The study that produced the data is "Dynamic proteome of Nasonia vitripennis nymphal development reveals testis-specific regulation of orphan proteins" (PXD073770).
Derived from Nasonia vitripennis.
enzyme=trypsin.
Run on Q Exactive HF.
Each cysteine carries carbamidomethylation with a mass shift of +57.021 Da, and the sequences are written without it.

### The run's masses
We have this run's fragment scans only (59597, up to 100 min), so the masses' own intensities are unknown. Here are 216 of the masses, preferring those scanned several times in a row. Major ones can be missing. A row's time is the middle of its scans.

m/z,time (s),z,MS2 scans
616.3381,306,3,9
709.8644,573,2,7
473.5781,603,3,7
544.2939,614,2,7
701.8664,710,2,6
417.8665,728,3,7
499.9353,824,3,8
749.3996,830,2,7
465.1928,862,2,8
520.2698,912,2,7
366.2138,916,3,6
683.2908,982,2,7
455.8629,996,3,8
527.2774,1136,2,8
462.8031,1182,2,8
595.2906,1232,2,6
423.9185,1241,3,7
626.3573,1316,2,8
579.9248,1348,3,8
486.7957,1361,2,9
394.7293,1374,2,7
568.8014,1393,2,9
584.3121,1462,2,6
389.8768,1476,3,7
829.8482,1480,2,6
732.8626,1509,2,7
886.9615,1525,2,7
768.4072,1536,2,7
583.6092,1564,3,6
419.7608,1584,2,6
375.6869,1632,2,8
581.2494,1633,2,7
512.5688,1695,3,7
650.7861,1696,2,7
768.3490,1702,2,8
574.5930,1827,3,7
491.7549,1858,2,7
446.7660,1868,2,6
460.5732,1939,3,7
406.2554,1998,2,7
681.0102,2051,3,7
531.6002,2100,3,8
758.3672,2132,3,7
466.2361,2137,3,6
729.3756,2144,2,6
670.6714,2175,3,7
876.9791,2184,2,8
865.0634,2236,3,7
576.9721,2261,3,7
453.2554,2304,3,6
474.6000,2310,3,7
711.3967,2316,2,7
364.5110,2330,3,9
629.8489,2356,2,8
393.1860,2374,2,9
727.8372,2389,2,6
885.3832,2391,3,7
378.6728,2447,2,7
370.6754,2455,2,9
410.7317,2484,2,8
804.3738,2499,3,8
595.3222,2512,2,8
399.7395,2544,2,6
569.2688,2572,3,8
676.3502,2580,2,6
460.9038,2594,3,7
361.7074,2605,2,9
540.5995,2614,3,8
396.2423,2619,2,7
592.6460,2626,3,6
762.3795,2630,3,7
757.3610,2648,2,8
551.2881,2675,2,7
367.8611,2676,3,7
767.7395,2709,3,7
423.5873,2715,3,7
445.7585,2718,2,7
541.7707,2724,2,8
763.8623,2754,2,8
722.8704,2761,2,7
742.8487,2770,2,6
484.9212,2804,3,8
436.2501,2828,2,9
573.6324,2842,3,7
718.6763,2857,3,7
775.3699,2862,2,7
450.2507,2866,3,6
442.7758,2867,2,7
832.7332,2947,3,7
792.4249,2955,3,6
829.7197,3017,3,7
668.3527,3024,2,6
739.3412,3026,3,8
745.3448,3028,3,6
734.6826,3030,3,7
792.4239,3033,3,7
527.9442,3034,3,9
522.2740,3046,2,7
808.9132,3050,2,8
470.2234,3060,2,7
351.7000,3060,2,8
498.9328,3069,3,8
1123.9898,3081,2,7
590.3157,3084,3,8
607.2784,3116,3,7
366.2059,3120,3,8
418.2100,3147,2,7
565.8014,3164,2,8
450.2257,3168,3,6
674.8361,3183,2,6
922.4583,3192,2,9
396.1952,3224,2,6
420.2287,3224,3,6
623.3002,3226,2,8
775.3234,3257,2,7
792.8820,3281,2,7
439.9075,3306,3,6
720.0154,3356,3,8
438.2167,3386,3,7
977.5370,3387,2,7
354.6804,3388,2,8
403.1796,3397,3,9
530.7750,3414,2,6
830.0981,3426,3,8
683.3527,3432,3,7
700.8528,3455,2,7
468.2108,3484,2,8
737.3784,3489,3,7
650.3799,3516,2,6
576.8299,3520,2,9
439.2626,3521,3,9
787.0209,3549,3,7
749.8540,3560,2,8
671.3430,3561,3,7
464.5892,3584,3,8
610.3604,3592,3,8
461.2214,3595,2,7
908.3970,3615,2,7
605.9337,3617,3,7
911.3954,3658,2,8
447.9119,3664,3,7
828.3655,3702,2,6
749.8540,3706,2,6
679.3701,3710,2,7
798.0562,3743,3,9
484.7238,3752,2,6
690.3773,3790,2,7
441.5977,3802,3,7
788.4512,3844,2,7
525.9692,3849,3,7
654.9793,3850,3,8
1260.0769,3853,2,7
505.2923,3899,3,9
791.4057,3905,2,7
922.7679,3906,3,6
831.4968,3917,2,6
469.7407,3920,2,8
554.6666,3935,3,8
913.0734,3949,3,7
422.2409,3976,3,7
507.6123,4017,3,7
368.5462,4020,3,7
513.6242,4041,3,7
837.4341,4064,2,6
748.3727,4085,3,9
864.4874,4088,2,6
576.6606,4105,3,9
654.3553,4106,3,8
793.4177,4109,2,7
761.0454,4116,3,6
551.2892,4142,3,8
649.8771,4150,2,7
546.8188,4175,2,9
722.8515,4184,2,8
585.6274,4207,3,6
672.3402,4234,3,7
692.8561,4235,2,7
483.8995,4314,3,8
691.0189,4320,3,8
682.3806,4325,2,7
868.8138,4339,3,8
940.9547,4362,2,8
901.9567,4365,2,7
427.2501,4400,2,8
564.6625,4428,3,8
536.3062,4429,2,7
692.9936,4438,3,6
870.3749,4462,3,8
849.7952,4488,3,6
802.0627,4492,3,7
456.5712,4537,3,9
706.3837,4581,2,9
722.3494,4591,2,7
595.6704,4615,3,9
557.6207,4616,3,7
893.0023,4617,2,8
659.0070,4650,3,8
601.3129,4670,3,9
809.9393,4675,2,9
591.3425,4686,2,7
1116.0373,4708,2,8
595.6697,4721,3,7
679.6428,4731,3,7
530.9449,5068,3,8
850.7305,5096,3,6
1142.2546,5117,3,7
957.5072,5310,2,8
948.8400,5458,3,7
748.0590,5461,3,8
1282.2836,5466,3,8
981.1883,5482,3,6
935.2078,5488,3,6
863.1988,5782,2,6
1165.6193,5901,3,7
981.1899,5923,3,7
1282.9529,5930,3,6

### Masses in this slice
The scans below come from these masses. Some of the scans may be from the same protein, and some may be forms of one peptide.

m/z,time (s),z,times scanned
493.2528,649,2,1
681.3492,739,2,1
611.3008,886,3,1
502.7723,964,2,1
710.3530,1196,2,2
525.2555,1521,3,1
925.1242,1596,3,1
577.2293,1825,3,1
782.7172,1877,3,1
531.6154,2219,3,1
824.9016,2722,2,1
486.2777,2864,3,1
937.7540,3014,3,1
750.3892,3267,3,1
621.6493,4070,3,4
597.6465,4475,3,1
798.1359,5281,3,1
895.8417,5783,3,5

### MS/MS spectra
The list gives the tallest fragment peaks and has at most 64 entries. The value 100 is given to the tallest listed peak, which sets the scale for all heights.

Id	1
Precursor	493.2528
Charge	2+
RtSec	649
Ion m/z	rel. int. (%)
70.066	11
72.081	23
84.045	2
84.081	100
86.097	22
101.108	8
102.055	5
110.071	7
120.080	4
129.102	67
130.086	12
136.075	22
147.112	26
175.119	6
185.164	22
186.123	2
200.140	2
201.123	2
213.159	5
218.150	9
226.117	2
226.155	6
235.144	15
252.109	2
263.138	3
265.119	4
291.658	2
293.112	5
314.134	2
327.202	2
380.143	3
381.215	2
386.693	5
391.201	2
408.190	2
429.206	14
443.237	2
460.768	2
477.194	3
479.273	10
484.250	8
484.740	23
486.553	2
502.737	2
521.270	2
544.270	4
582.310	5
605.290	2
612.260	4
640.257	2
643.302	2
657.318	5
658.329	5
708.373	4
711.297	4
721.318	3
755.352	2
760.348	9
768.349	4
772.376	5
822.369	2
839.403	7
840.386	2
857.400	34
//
Proposed sequence: KPSEYYAK
Match confidence: 99%
Could also be: none in contention
From: RanBD1 domain-containing protein (100121592, A0A7M7G6J7)
Labelled peaks:
70.07,imm P
84.05,imm E-H2O
84.08,imm K-NH3
101.11,a1+
102.06,imm E
129.10,y1-H2O+
130.09,y1-NH3+
136.08,imm Y
147.11,y1+
200.14,y2-H2O+
201.12,y2-NH3+
218.15,y2+
226.16,b2+
314.13,PSE internal
380.14,SEY internal
381.22,y3+
429.21,y7++
477.19,PSEY internal
484.25,parent-H2O++
484.74,parent-NH3++
544.27,y4+
605.29,b5+
640.26,PSEYY internal
711.30,PSEYYA internal
760.35,y6+
768.35,b6+
822.37,b7-NH3+
839.40,b7+
840.39,y7-NH3+
857.40,y7+

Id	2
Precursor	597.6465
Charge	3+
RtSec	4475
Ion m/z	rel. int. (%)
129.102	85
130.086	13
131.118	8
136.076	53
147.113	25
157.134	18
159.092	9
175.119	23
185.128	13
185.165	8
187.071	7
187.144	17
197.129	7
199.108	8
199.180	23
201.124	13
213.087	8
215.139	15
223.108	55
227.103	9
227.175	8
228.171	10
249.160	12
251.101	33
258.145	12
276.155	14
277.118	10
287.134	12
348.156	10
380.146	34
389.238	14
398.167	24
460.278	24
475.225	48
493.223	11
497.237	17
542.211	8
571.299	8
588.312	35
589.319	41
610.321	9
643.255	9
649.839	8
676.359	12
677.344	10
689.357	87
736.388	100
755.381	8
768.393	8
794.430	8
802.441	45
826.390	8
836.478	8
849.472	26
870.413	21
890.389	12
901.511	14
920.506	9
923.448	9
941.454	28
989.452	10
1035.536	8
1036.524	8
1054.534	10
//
Proposed sequence: VKTPEEADALFEALEK with an M+1 precursor
Match confidence: 99%
Could also be: none in contention
From: RanBD1 domain-containing protein (100121592, A0A7M7G6J7)
Labelled peaks:
129.10,y1-H2O+
130.09,y1-NH3+
147.11,y1+
228.17,b2+
258.15,y2-H2O+
276.16,y2+
348.16,FEA internal
389.24,y3+
460.28,y4+
542.21,PEEAD internal
589.32,y5+
736.39,y6+
849.47,y7+
870.41,b8+
920.51,y8+
923.45,b9-H2O+
941.45,b9+
1035.54,y9+
1036.52,b10-H2O+
1054.53,b10+

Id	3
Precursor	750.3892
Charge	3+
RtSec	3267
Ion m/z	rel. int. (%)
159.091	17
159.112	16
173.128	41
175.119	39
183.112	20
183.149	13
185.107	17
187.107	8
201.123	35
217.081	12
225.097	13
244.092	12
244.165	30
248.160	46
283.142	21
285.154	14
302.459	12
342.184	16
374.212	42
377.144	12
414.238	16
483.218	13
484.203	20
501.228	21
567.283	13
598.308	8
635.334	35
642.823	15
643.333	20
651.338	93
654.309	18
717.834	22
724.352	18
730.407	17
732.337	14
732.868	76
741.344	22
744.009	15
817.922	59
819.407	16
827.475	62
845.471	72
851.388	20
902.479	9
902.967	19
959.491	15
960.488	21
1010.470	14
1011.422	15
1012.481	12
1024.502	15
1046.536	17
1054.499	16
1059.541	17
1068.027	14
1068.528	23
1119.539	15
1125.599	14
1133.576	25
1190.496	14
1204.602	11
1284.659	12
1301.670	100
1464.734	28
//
Proposed sequence: ISENGIGIYPASSNPLGSKDTK with an M+1 precursor
Match confidence: 98%
Could also be: none in contention
From: RanBD1 domain-containing protein (100121592, A0A7M7G6J7)
Labelled peaks:
173.13,a2+
183.11,b2-H2O+
201.12,b2+
217.08,SE internal
244.09,EN internal
248.16,y2+
285.15,NGI internal
414.24,y8-H2O++
483.22,b5-H2O+
484.20,b5-NH3+
501.23,b5+
567.28,y11++
635.33,y6+
642.82,y13-NH3++
651.34,y13++
654.31,b7-NH3+
724.35,y14-NH3++
730.41,y7-H2O+
732.87,y14++
817.92,y16++
827.48,y8-H2O+
845.47,y8+
902.97,y18++
1024.50,y20++
1046.54,y10+
1068.03,y21++
1068.53,y21++ iso1
1133.58,y11+
1204.60,y12+
1284.66,y13-NH3+
1301.67,y13+
1464.73,y14+

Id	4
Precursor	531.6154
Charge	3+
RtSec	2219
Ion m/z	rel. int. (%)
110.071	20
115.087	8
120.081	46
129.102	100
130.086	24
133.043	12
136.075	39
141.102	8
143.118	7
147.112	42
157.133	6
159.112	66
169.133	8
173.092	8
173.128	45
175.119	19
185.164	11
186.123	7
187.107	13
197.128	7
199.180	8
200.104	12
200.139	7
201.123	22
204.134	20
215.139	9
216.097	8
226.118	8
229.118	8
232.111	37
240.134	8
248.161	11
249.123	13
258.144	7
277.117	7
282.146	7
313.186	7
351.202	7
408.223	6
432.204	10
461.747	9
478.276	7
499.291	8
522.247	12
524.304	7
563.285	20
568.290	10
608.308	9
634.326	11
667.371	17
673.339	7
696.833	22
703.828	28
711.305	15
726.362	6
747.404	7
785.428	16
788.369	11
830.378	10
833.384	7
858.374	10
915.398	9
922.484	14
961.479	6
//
Proposed sequence: CVAQIVHSQAPNIR
Match confidence: 90%
Could also be: none in contention
From: SEC7 domain-containing protein (A0A7M7IVV6)
Labelled peaks:
110.07,imm H
133.04,a1+
175.12,y1+
232.11,a2+
461.75,y8++
667.37,y12++
785.43,y7+
922.48,y8+

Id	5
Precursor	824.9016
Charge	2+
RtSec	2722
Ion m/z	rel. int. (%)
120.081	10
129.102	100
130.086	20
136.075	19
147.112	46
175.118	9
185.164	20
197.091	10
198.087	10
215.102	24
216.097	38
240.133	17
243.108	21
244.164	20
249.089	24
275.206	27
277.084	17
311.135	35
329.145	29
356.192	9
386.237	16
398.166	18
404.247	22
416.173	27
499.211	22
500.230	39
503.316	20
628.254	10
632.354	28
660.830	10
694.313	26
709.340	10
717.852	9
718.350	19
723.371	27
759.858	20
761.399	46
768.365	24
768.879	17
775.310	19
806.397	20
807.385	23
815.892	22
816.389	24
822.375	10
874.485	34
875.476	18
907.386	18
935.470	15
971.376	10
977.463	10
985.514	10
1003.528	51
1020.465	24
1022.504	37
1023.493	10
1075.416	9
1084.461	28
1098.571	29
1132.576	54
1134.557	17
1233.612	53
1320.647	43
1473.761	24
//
Proposed sequence: [Acetyl]-ATNSTEEIEEVEKK
Match confidence: 99%
Could also be: none in contention
From: eIF-4F 25 kDa subunit (A0A7M7PZS1)
Labelled peaks:
129.10,y1-H2O+
130.09,y1-NH3+
147.11,y1+
197.09,b2-H2O+
198.09,TN-H2O internal
215.10,b2+
216.10,TN internal
275.21,y2+
311.14,b3-H2O+
329.15,b3+
386.24,y3-H2O+
398.17,b4-H2O+
404.25,y3+
416.17,b4+
499.21,b5-H2O+
503.32,y4+
628.25,b6-H2O+
632.35,y5+
660.83,y11++
709.34,y12-NH3++
717.85,y12++
759.86,y13-NH3++
761.40,y6+
768.37,y13++
775.31,b7+
815.89,parent-H2O++
816.39,parent-NH3++
874.49,y7+
985.51,y8-H2O+
1003.53,y8+
1132.58,y9+
1233.61,y10+
1320.65,y11+

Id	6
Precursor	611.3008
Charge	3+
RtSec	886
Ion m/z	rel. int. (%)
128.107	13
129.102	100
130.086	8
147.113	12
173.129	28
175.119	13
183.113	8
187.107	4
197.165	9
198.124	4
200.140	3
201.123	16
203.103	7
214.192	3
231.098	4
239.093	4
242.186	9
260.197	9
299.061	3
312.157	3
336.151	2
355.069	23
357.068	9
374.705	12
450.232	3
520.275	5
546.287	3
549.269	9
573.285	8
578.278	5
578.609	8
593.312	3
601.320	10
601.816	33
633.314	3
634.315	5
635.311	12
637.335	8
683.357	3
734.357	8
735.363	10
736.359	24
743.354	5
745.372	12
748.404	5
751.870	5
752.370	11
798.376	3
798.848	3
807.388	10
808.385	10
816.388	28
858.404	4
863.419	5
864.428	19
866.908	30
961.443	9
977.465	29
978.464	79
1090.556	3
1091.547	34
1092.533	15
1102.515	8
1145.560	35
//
Proposed sequence: VTENDKPNADAKCEIK
Match confidence: 99%
Could also be: none in contention
From: Uncharacterized protein (100679147, A0A7M7GIU8)
Labelled peaks:
129.10,y1-H2O+
130.09,y1-NH3+
147.11,y1+
173.13,a2+
183.11,b2-H2O+
201.12,b2+
242.19,y2-H2O+
260.20,y2+
312.16,b3-H2O+
374.71,y6++
549.27,y4+
573.29,y10++
578.28,y15+++
578.61,y15+++ iso1
633.31,b12-H2O++
637.34,y11++
743.35,y13-NH3++
748.40,y6+
751.87,y13++
807.39,y14-H2O++
816.39,y14++
858.40,y15-NH3++
863.42,y7+
866.91,y15++
1145.56,y10+

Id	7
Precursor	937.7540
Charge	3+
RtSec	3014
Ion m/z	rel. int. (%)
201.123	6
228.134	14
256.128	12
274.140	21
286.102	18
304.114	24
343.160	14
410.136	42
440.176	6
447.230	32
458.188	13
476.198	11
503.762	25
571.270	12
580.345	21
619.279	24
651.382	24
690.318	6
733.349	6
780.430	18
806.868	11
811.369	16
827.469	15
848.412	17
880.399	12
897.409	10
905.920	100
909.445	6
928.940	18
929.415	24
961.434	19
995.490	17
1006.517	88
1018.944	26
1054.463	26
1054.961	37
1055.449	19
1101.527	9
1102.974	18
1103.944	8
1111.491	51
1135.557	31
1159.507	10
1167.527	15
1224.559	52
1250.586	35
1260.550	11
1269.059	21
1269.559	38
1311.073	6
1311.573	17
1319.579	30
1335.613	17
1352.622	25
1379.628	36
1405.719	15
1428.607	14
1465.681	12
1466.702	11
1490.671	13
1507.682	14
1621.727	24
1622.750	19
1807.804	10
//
Proposed sequence: TATSDLNADNWNQEDEPEEAGTFKK with an M+1 precursor
Match confidence: 99%
Could also be: none in contention
From: RanBD1 domain-containing protein (100121592, A0A7M7G6J7)
Labelled peaks:
228.13,LN internal
256.13,b3-H2O+
274.14,b3+
286.10,TSD-H2O internal
304.11,TSD internal
343.16,b4-H2O+
458.19,b5-H2O+
476.20,b5+
503.76,y9++
571.27,b6-H2O+
580.35,y5+
651.38,y6+
690.32,y12++
780.43,y7+
811.37,y14++
961.43,y16++
1006.52,y9+
1018.94,y17++
1054.46,y18++
1054.96,y18++ iso1
1102.97,y19-NH3++
1111.49,y19++
1135.56,y10+
1159.51,y20-NH3++
1250.59,y11+
1260.55,y22-NH3++
1269.06,y22++
1269.56,y22++ iso1
1311.07,y23-NH3++
1311.57,y23-NH3++ iso1
1319.58,y23++
1379.63,y12+
1490.67,y13-NH3+
1507.68,y13+
1621.73,y14+
1807.80,y15+

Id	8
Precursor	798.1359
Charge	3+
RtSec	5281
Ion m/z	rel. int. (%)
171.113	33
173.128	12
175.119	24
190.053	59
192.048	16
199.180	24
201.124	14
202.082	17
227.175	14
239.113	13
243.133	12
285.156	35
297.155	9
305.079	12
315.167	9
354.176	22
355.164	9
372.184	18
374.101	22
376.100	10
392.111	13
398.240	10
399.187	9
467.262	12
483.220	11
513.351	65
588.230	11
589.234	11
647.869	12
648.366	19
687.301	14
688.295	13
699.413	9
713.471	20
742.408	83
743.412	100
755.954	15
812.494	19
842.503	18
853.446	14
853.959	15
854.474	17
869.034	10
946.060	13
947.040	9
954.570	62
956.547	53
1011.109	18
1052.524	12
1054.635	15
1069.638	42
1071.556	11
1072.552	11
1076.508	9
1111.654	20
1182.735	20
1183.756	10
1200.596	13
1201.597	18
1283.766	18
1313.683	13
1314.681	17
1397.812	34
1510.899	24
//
Proposed sequence: AVNSLGNLLLNTLLNESIPIKR
Match confidence: 99%
Could also be: none in contention
From: RanBD1 domain-containing protein (100121592, A0A7M7G6J7)
Labelled peaks:
171.11,b2+
173.13,SL-CO internal
175.12,y1+
199.18,LL-CO internal
201.12,SL internal
202.08,NS internal
227.18,LL internal
285.16,b3+
297.16,NSL-H2O internal
315.17,NSL internal
354.18,b4-H2O+
355.16,b4-NH3+
372.18,b4+
398.24,LGNL internal
467.26,b5-H2O+
513.35,y4+
699.41,y12++
713.47,y6+
755.95,y13++
812.49,y14++
842.50,y7+
869.03,y15++
946.06,y17-NH3++
954.57,y17++
956.55,y8+
1011.11,y18++
1054.64,y19++
1069.64,y9+
1111.65,y20++
1182.74,y10+
1283.77,y11+
1397.81,y12+
1510.90,y13+

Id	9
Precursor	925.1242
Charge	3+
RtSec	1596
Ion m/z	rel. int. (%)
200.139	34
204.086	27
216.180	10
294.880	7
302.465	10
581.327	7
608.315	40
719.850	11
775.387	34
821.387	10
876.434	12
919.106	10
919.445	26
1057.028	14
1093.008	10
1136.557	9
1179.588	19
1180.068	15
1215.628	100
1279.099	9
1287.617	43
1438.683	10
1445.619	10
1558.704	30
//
Proposed sequence: AKSESSASTTSSSSFIPNKTPATNGSTK
Match confidence: 90%
Could also be: none in contention
From: RanBD1 domain-containing protein (100121592, A0A7M7G6J7)
Labelled peaks:
200.14,b2+
608.32,y12++
775.39,y8+
876.43,y9+
919.11,parent-H2O+++
919.45,parent-NH3+++
1057.03,y21++
1179.59,y24++
1215.63,y12+
1279.10,y26-NH3++
1287.62,y26++
1445.62,b15+
1558.70,b16+

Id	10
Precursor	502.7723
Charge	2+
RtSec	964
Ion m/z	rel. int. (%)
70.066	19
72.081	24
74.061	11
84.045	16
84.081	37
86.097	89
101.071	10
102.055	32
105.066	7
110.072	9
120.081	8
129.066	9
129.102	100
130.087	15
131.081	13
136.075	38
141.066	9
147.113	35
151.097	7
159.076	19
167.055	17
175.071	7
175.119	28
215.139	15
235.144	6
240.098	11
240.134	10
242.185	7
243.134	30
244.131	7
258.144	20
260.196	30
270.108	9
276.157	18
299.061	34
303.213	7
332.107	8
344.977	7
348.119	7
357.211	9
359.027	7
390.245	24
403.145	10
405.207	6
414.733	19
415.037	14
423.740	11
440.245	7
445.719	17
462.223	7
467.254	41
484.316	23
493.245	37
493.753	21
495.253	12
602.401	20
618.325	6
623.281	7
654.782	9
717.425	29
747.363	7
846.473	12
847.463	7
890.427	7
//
Proposed sequence: ASEDVLSKR
Match confidence: 99%
Could also be: none in contention
From: RanBD1 domain-containing protein (100121592, A0A7M7G6J7)
Labelled peaks:
72.08,imm V
84.05,imm E-H2O
84.08,imm K-NH3
86.10,imm L/I
102.06,imm E
131.08,a2+
141.07,b2-H2O+
159.08,b2+
175.12,y1+
270.11,b3-H2O+
303.21,y2+
332.11,SED internal
390.25,y3+
403.15,b4+
414.73,y7-H2O++
423.74,y7++
467.25,y8++
602.40,y5+
717.43,y6+
846.47,y7+

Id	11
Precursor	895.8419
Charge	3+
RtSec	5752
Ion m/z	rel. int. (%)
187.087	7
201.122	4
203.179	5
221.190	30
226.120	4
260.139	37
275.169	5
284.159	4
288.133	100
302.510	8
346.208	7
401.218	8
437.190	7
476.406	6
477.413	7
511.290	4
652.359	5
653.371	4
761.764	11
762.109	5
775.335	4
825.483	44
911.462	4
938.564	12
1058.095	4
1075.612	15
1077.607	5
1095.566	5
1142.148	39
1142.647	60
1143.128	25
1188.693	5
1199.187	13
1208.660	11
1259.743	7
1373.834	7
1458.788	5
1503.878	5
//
Proposed sequence: unidentified
A peptide near this m/z would explain some peaks: TWLPAGEALLQMIAIHLPSPVVAQK, charge 3, m/z 895.17; its peaks: y2+ 275.17, b2+ 288.13, y3+ 346.21, b3+ 401.22, y8+ 825.48, y9+ 938.56, y12+ 1259.74, y14+ 1503.88

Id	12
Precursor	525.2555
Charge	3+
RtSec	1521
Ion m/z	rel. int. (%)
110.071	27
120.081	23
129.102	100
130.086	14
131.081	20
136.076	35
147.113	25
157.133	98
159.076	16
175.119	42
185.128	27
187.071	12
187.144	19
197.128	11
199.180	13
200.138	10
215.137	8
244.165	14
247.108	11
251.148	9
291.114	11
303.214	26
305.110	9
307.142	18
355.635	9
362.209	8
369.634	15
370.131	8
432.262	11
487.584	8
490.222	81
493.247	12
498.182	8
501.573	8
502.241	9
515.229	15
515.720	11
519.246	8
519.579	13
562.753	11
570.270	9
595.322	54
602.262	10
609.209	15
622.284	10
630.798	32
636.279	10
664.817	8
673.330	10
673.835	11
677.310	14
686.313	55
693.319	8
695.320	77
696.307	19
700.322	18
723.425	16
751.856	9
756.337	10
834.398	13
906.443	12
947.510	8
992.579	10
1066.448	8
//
Proposed sequence: SAVIHCPSSNTCLK
Match confidence: 90%
Could also be: none in contention
From: Guanine deaminase (100122760, A0A7M7LRT1)
Labelled peaks:
110.07,imm H
129.10,y1-H2O+
130.09,y1-NH3+
131.08,a2+
147.11,y1+
159.08,b2+
519.25,parent-H2O+++
519.58,parent-NH3+++
602.26,y10++
834.40,b8-H2O+
906.44,y8+
1066.45,y9+

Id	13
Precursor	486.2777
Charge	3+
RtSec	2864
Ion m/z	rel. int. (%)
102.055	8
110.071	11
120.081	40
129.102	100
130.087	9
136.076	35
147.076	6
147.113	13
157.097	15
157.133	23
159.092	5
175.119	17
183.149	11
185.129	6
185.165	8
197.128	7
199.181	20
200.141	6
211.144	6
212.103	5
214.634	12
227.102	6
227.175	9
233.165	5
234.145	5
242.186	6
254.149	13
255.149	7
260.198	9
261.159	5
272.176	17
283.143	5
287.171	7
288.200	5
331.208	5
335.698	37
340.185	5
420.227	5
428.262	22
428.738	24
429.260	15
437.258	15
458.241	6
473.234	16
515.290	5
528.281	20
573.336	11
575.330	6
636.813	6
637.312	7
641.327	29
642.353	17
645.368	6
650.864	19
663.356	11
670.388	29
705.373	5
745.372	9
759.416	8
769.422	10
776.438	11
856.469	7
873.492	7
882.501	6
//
Proposed sequence: GVGTLFLKPAPNDK
Match confidence: 99%
Could also be: none in contention
From: RanBD1 domain-containing protein (100121592, A0A7M7G6J7)
Labelled peaks:
120.08,imm F
129.10,a2+
130.09,y1-NH3+
147.11,y1+
157.10,b2+
473.23,y4+
515.29,y9++
641.33,y6+
642.35,y12-NH3++
650.86,y12++
670.39,b7-H2O+
769.42,y7+
882.50,y8+

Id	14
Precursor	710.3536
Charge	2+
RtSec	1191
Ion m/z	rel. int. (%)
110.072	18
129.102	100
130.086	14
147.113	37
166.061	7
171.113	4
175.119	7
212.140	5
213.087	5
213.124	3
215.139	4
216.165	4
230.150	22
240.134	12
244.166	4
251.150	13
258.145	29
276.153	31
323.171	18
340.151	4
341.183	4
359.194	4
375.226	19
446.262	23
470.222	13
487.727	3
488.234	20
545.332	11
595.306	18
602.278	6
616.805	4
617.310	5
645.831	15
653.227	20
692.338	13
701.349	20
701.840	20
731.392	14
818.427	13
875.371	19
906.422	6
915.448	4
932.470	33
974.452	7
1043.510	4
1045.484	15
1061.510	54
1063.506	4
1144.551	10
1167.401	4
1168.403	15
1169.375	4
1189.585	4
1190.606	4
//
Proposed sequence: [Acetyl]-STKENSGEVAVEK
Match confidence: 99%
Could also be: none in contention
From: Uncharacterized protein (100679147, A0A7M7GIU8)
Labelled peaks:
129.10,y1-H2O+
130.09,y1-NH3+
147.11,y1+
171.11,VA internal
212.14,TK-H2O internal
213.09,b2-H2O+
230.15,TK internal
258.15,y2-H2O+
276.15,y2+
341.18,b3-H2O+
359.19,b3+
375.23,y3+
446.26,y4+
470.22,b4-H2O+
487.73,b9++
488.23,b4+
545.33,y5+
595.31,y11++
602.28,b5+
645.83,y12++
701.35,parent-H2O++
701.84,parent-NH3++
731.39,y7+
818.43,y8+
875.37,b8+
915.45,y9-NH3+
932.47,y9+
974.45,b9+
1043.51,y10-H2O+
1045.48,b10+
1061.51,y10+
1144.55,b11+

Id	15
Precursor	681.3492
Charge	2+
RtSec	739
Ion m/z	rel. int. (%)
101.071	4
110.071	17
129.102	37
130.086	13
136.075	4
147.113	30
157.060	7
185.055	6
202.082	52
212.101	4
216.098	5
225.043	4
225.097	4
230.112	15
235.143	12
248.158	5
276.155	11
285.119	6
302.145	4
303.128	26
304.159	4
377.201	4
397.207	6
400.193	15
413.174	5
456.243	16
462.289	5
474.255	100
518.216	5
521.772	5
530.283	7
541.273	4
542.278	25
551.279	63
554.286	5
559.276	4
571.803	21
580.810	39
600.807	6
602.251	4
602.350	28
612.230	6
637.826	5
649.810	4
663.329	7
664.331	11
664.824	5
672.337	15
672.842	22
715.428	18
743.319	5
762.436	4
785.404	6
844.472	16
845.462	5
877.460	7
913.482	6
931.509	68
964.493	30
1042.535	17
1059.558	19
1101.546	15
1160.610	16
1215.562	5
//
Proposed sequence: SNTQSELKPTEK
Match confidence: 99%
Could also be: none in contention
From: RanBD1 domain-containing protein (100121592, A0A7M7G6J7)
Labelled peaks:
101.07,imm Q
129.10,y1-H2O+
130.09,y1-NH3+
147.11,y1+
185.06,b2-NH3+
202.08,b2+
212.10,TQ-H2O internal
216.10,NT internal
230.11,TQ internal
276.16,y2+
285.12,b3-H2O+
303.13,b3+
377.20,y3+
413.17,b4-H2O+
456.24,y4-H2O+
474.26,y4+
518.22,b5+
521.77,y9-NH3++
530.28,y9++
571.80,y10-H2O++
580.81,y10++
602.35,y5+
637.83,y11++
672.34,parent-H2O++
672.84,parent-NH3++
715.43,y6+
743.32,b7-NH3+
844.47,y7+
913.48,y8-H2O+
931.51,y8+
1042.54,y9-NH3+
1059.56,y9+
1160.61,y10+
1215.56,b11+
Further peaks fit a co-eluting peptide: YVHSDGKDLTTK, charge 2, m/z 682.35; its peaks: y2+ 248.16, b3+ 400.19, y4+ 462.29, b5+ 602.25, y7+ 762.44, y8+ 877.46, y9+ 964.49, y10+ 1101.55

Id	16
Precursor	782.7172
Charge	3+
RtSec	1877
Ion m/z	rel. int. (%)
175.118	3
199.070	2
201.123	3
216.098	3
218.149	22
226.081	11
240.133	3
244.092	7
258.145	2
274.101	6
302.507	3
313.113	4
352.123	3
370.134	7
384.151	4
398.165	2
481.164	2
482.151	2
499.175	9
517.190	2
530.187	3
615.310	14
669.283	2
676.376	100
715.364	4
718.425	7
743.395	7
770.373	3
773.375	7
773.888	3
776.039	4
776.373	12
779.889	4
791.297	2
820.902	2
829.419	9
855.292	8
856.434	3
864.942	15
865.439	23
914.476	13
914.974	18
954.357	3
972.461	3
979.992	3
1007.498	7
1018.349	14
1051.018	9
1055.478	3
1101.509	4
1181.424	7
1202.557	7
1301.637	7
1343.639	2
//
Proposed sequence: ENSGEVAVEKVTENDKPNADAK with an M+2 precursor
Match confidence: 99%
Could also be: none in contention
From: Uncharacterized protein (100679147, A0A7M7GIU8)
Labelled peaks:
201.12,y2-NH3+
216.10,a2+
218.15,y2+
226.08,b2-H2O+
240.13,EK-H2O internal
244.09,b2+
258.15,EK internal
274.10,SGE internal
313.11,b3-H2O+
370.13,b4-H2O+
398.17,PNAD internal
499.18,b5-H2O+
517.19,b5+
615.31,y6+
669.28,b7-H2O+
715.36,y13++
743.40,y7+
776.04,parent-H2O+++
776.37,parent-NH3+++
779.89,y14++
820.90,y15-NH3++
829.42,y15++
856.43,y16-NH3++
864.94,y16++
865.44,y16++ iso1
914.48,y17++
914.97,y17++ iso1
972.46,y9+
1007.50,y19++
1051.02,y20++
1055.48,b20-NH3++
1101.51,y10+
1202.56,y11+
1301.64,y12+

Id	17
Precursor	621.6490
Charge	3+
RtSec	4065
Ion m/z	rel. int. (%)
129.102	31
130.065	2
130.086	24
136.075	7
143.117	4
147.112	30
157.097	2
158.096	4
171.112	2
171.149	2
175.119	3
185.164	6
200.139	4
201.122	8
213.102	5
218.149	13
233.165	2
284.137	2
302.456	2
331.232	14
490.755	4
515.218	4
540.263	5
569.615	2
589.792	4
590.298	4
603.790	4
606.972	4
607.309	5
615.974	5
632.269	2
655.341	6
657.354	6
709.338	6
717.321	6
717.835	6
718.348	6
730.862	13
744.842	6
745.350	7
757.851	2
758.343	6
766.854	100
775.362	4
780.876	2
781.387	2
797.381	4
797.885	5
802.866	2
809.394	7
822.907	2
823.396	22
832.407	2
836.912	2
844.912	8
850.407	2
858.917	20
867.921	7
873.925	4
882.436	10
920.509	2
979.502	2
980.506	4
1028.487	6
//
Proposed sequence: not identified

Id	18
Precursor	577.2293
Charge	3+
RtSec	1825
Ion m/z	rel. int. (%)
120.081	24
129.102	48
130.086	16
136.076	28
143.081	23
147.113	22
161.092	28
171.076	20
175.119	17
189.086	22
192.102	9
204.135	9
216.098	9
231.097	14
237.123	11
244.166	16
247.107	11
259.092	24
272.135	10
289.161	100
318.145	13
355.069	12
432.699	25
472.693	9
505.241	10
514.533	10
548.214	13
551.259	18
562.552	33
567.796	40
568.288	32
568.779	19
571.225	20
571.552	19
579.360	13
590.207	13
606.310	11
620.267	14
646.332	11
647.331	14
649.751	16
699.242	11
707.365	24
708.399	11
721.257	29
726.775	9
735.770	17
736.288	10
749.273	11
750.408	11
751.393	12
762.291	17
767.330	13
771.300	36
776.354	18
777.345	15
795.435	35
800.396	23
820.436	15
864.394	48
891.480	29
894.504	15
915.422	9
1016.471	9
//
Proposed sequence: unassigned

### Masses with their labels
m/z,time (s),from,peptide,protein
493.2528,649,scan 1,KPSEYYAK,RanBD1 domain-containing protein (A0A7M7G6J7)
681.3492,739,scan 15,SNTQSELKPTEK,RanBD1 domain-containing protein (A0A7M7G6J7)
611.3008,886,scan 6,VTENDKPNADAKCEIK,Uncharacterized protein (A0A7M7GIU8)
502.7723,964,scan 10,ASEDVLSKR,RanBD1 domain-containing protein (A0A7M7G6J7)
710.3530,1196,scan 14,[Acetyl]-STKENSGEVAVEK,Uncharacterized protein (A0A7M7GIU8)
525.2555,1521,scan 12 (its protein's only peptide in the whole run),SAVIHCPSSNTCLK,Guanine deaminase (A0A7M7LRT1) (rests on one peptide)
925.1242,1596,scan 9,AKSESSASTTSSSSFIPNKTPATNGSTK,RanBD1 domain-containing protein (A0A7M7G6J7)
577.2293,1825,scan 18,unlabelled,-
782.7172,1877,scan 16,ENSGEVAVEKVTENDKPNADAK with an M+2 precursor,Uncharacterized protein (A0A7M7GIU8)
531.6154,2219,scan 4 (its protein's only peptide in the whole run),CVAQIVHSQAPNIR,SEC7 domain-containing protein (A0A7M7IVV6) (rests on one peptide)
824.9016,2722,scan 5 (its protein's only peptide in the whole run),[Acetyl]-ATNSTEEIEEVEKK,eIF-4F 25 kDa subunit (A0A7M7PZS1) (rests on one peptide)
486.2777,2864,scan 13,GVGTLFLKPAPNDK,RanBD1 domain-containing protein (A0A7M7G6J7)
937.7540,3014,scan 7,TATSDLNADNWNQEDEPEEAGTFKK with an M+1 precursor,RanBD1 domain-containing protein (A0A7M7G6J7)
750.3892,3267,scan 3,ISENGIGIYPASSNPLGSKDTK with an M+1 precursor,RanBD1 domain-containing protein (A0A7M7G6J7)
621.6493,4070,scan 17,unlabelled,-
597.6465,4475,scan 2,VKTPEEADALFEALEK with an M+1 precursor,RanBD1 domain-containing protein (A0A7M7G6J7)
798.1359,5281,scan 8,AVNSLGNLLLNTLLNESIPIKR,RanBD1 domain-containing protein (A0A7M7G6J7)
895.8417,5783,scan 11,unlabelled,-

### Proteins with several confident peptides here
- Scans 1, 2, 3, 7, 8, 9, 10, 13 and 15: 9 peptides of RanBD1 domain-containing protein (100121592, A0A7M7G6J7). These scans cover residues 6-39, 86-135, 151-158, 213-224, 429-442, 449-470 and 497-512 of its 515 residues.
- Scans 6, 14 and 16: 3 peptides of Uncharacterized protein (100679147, A0A7M7GIU8). These scans cover residues 2-30 of its 115 residues.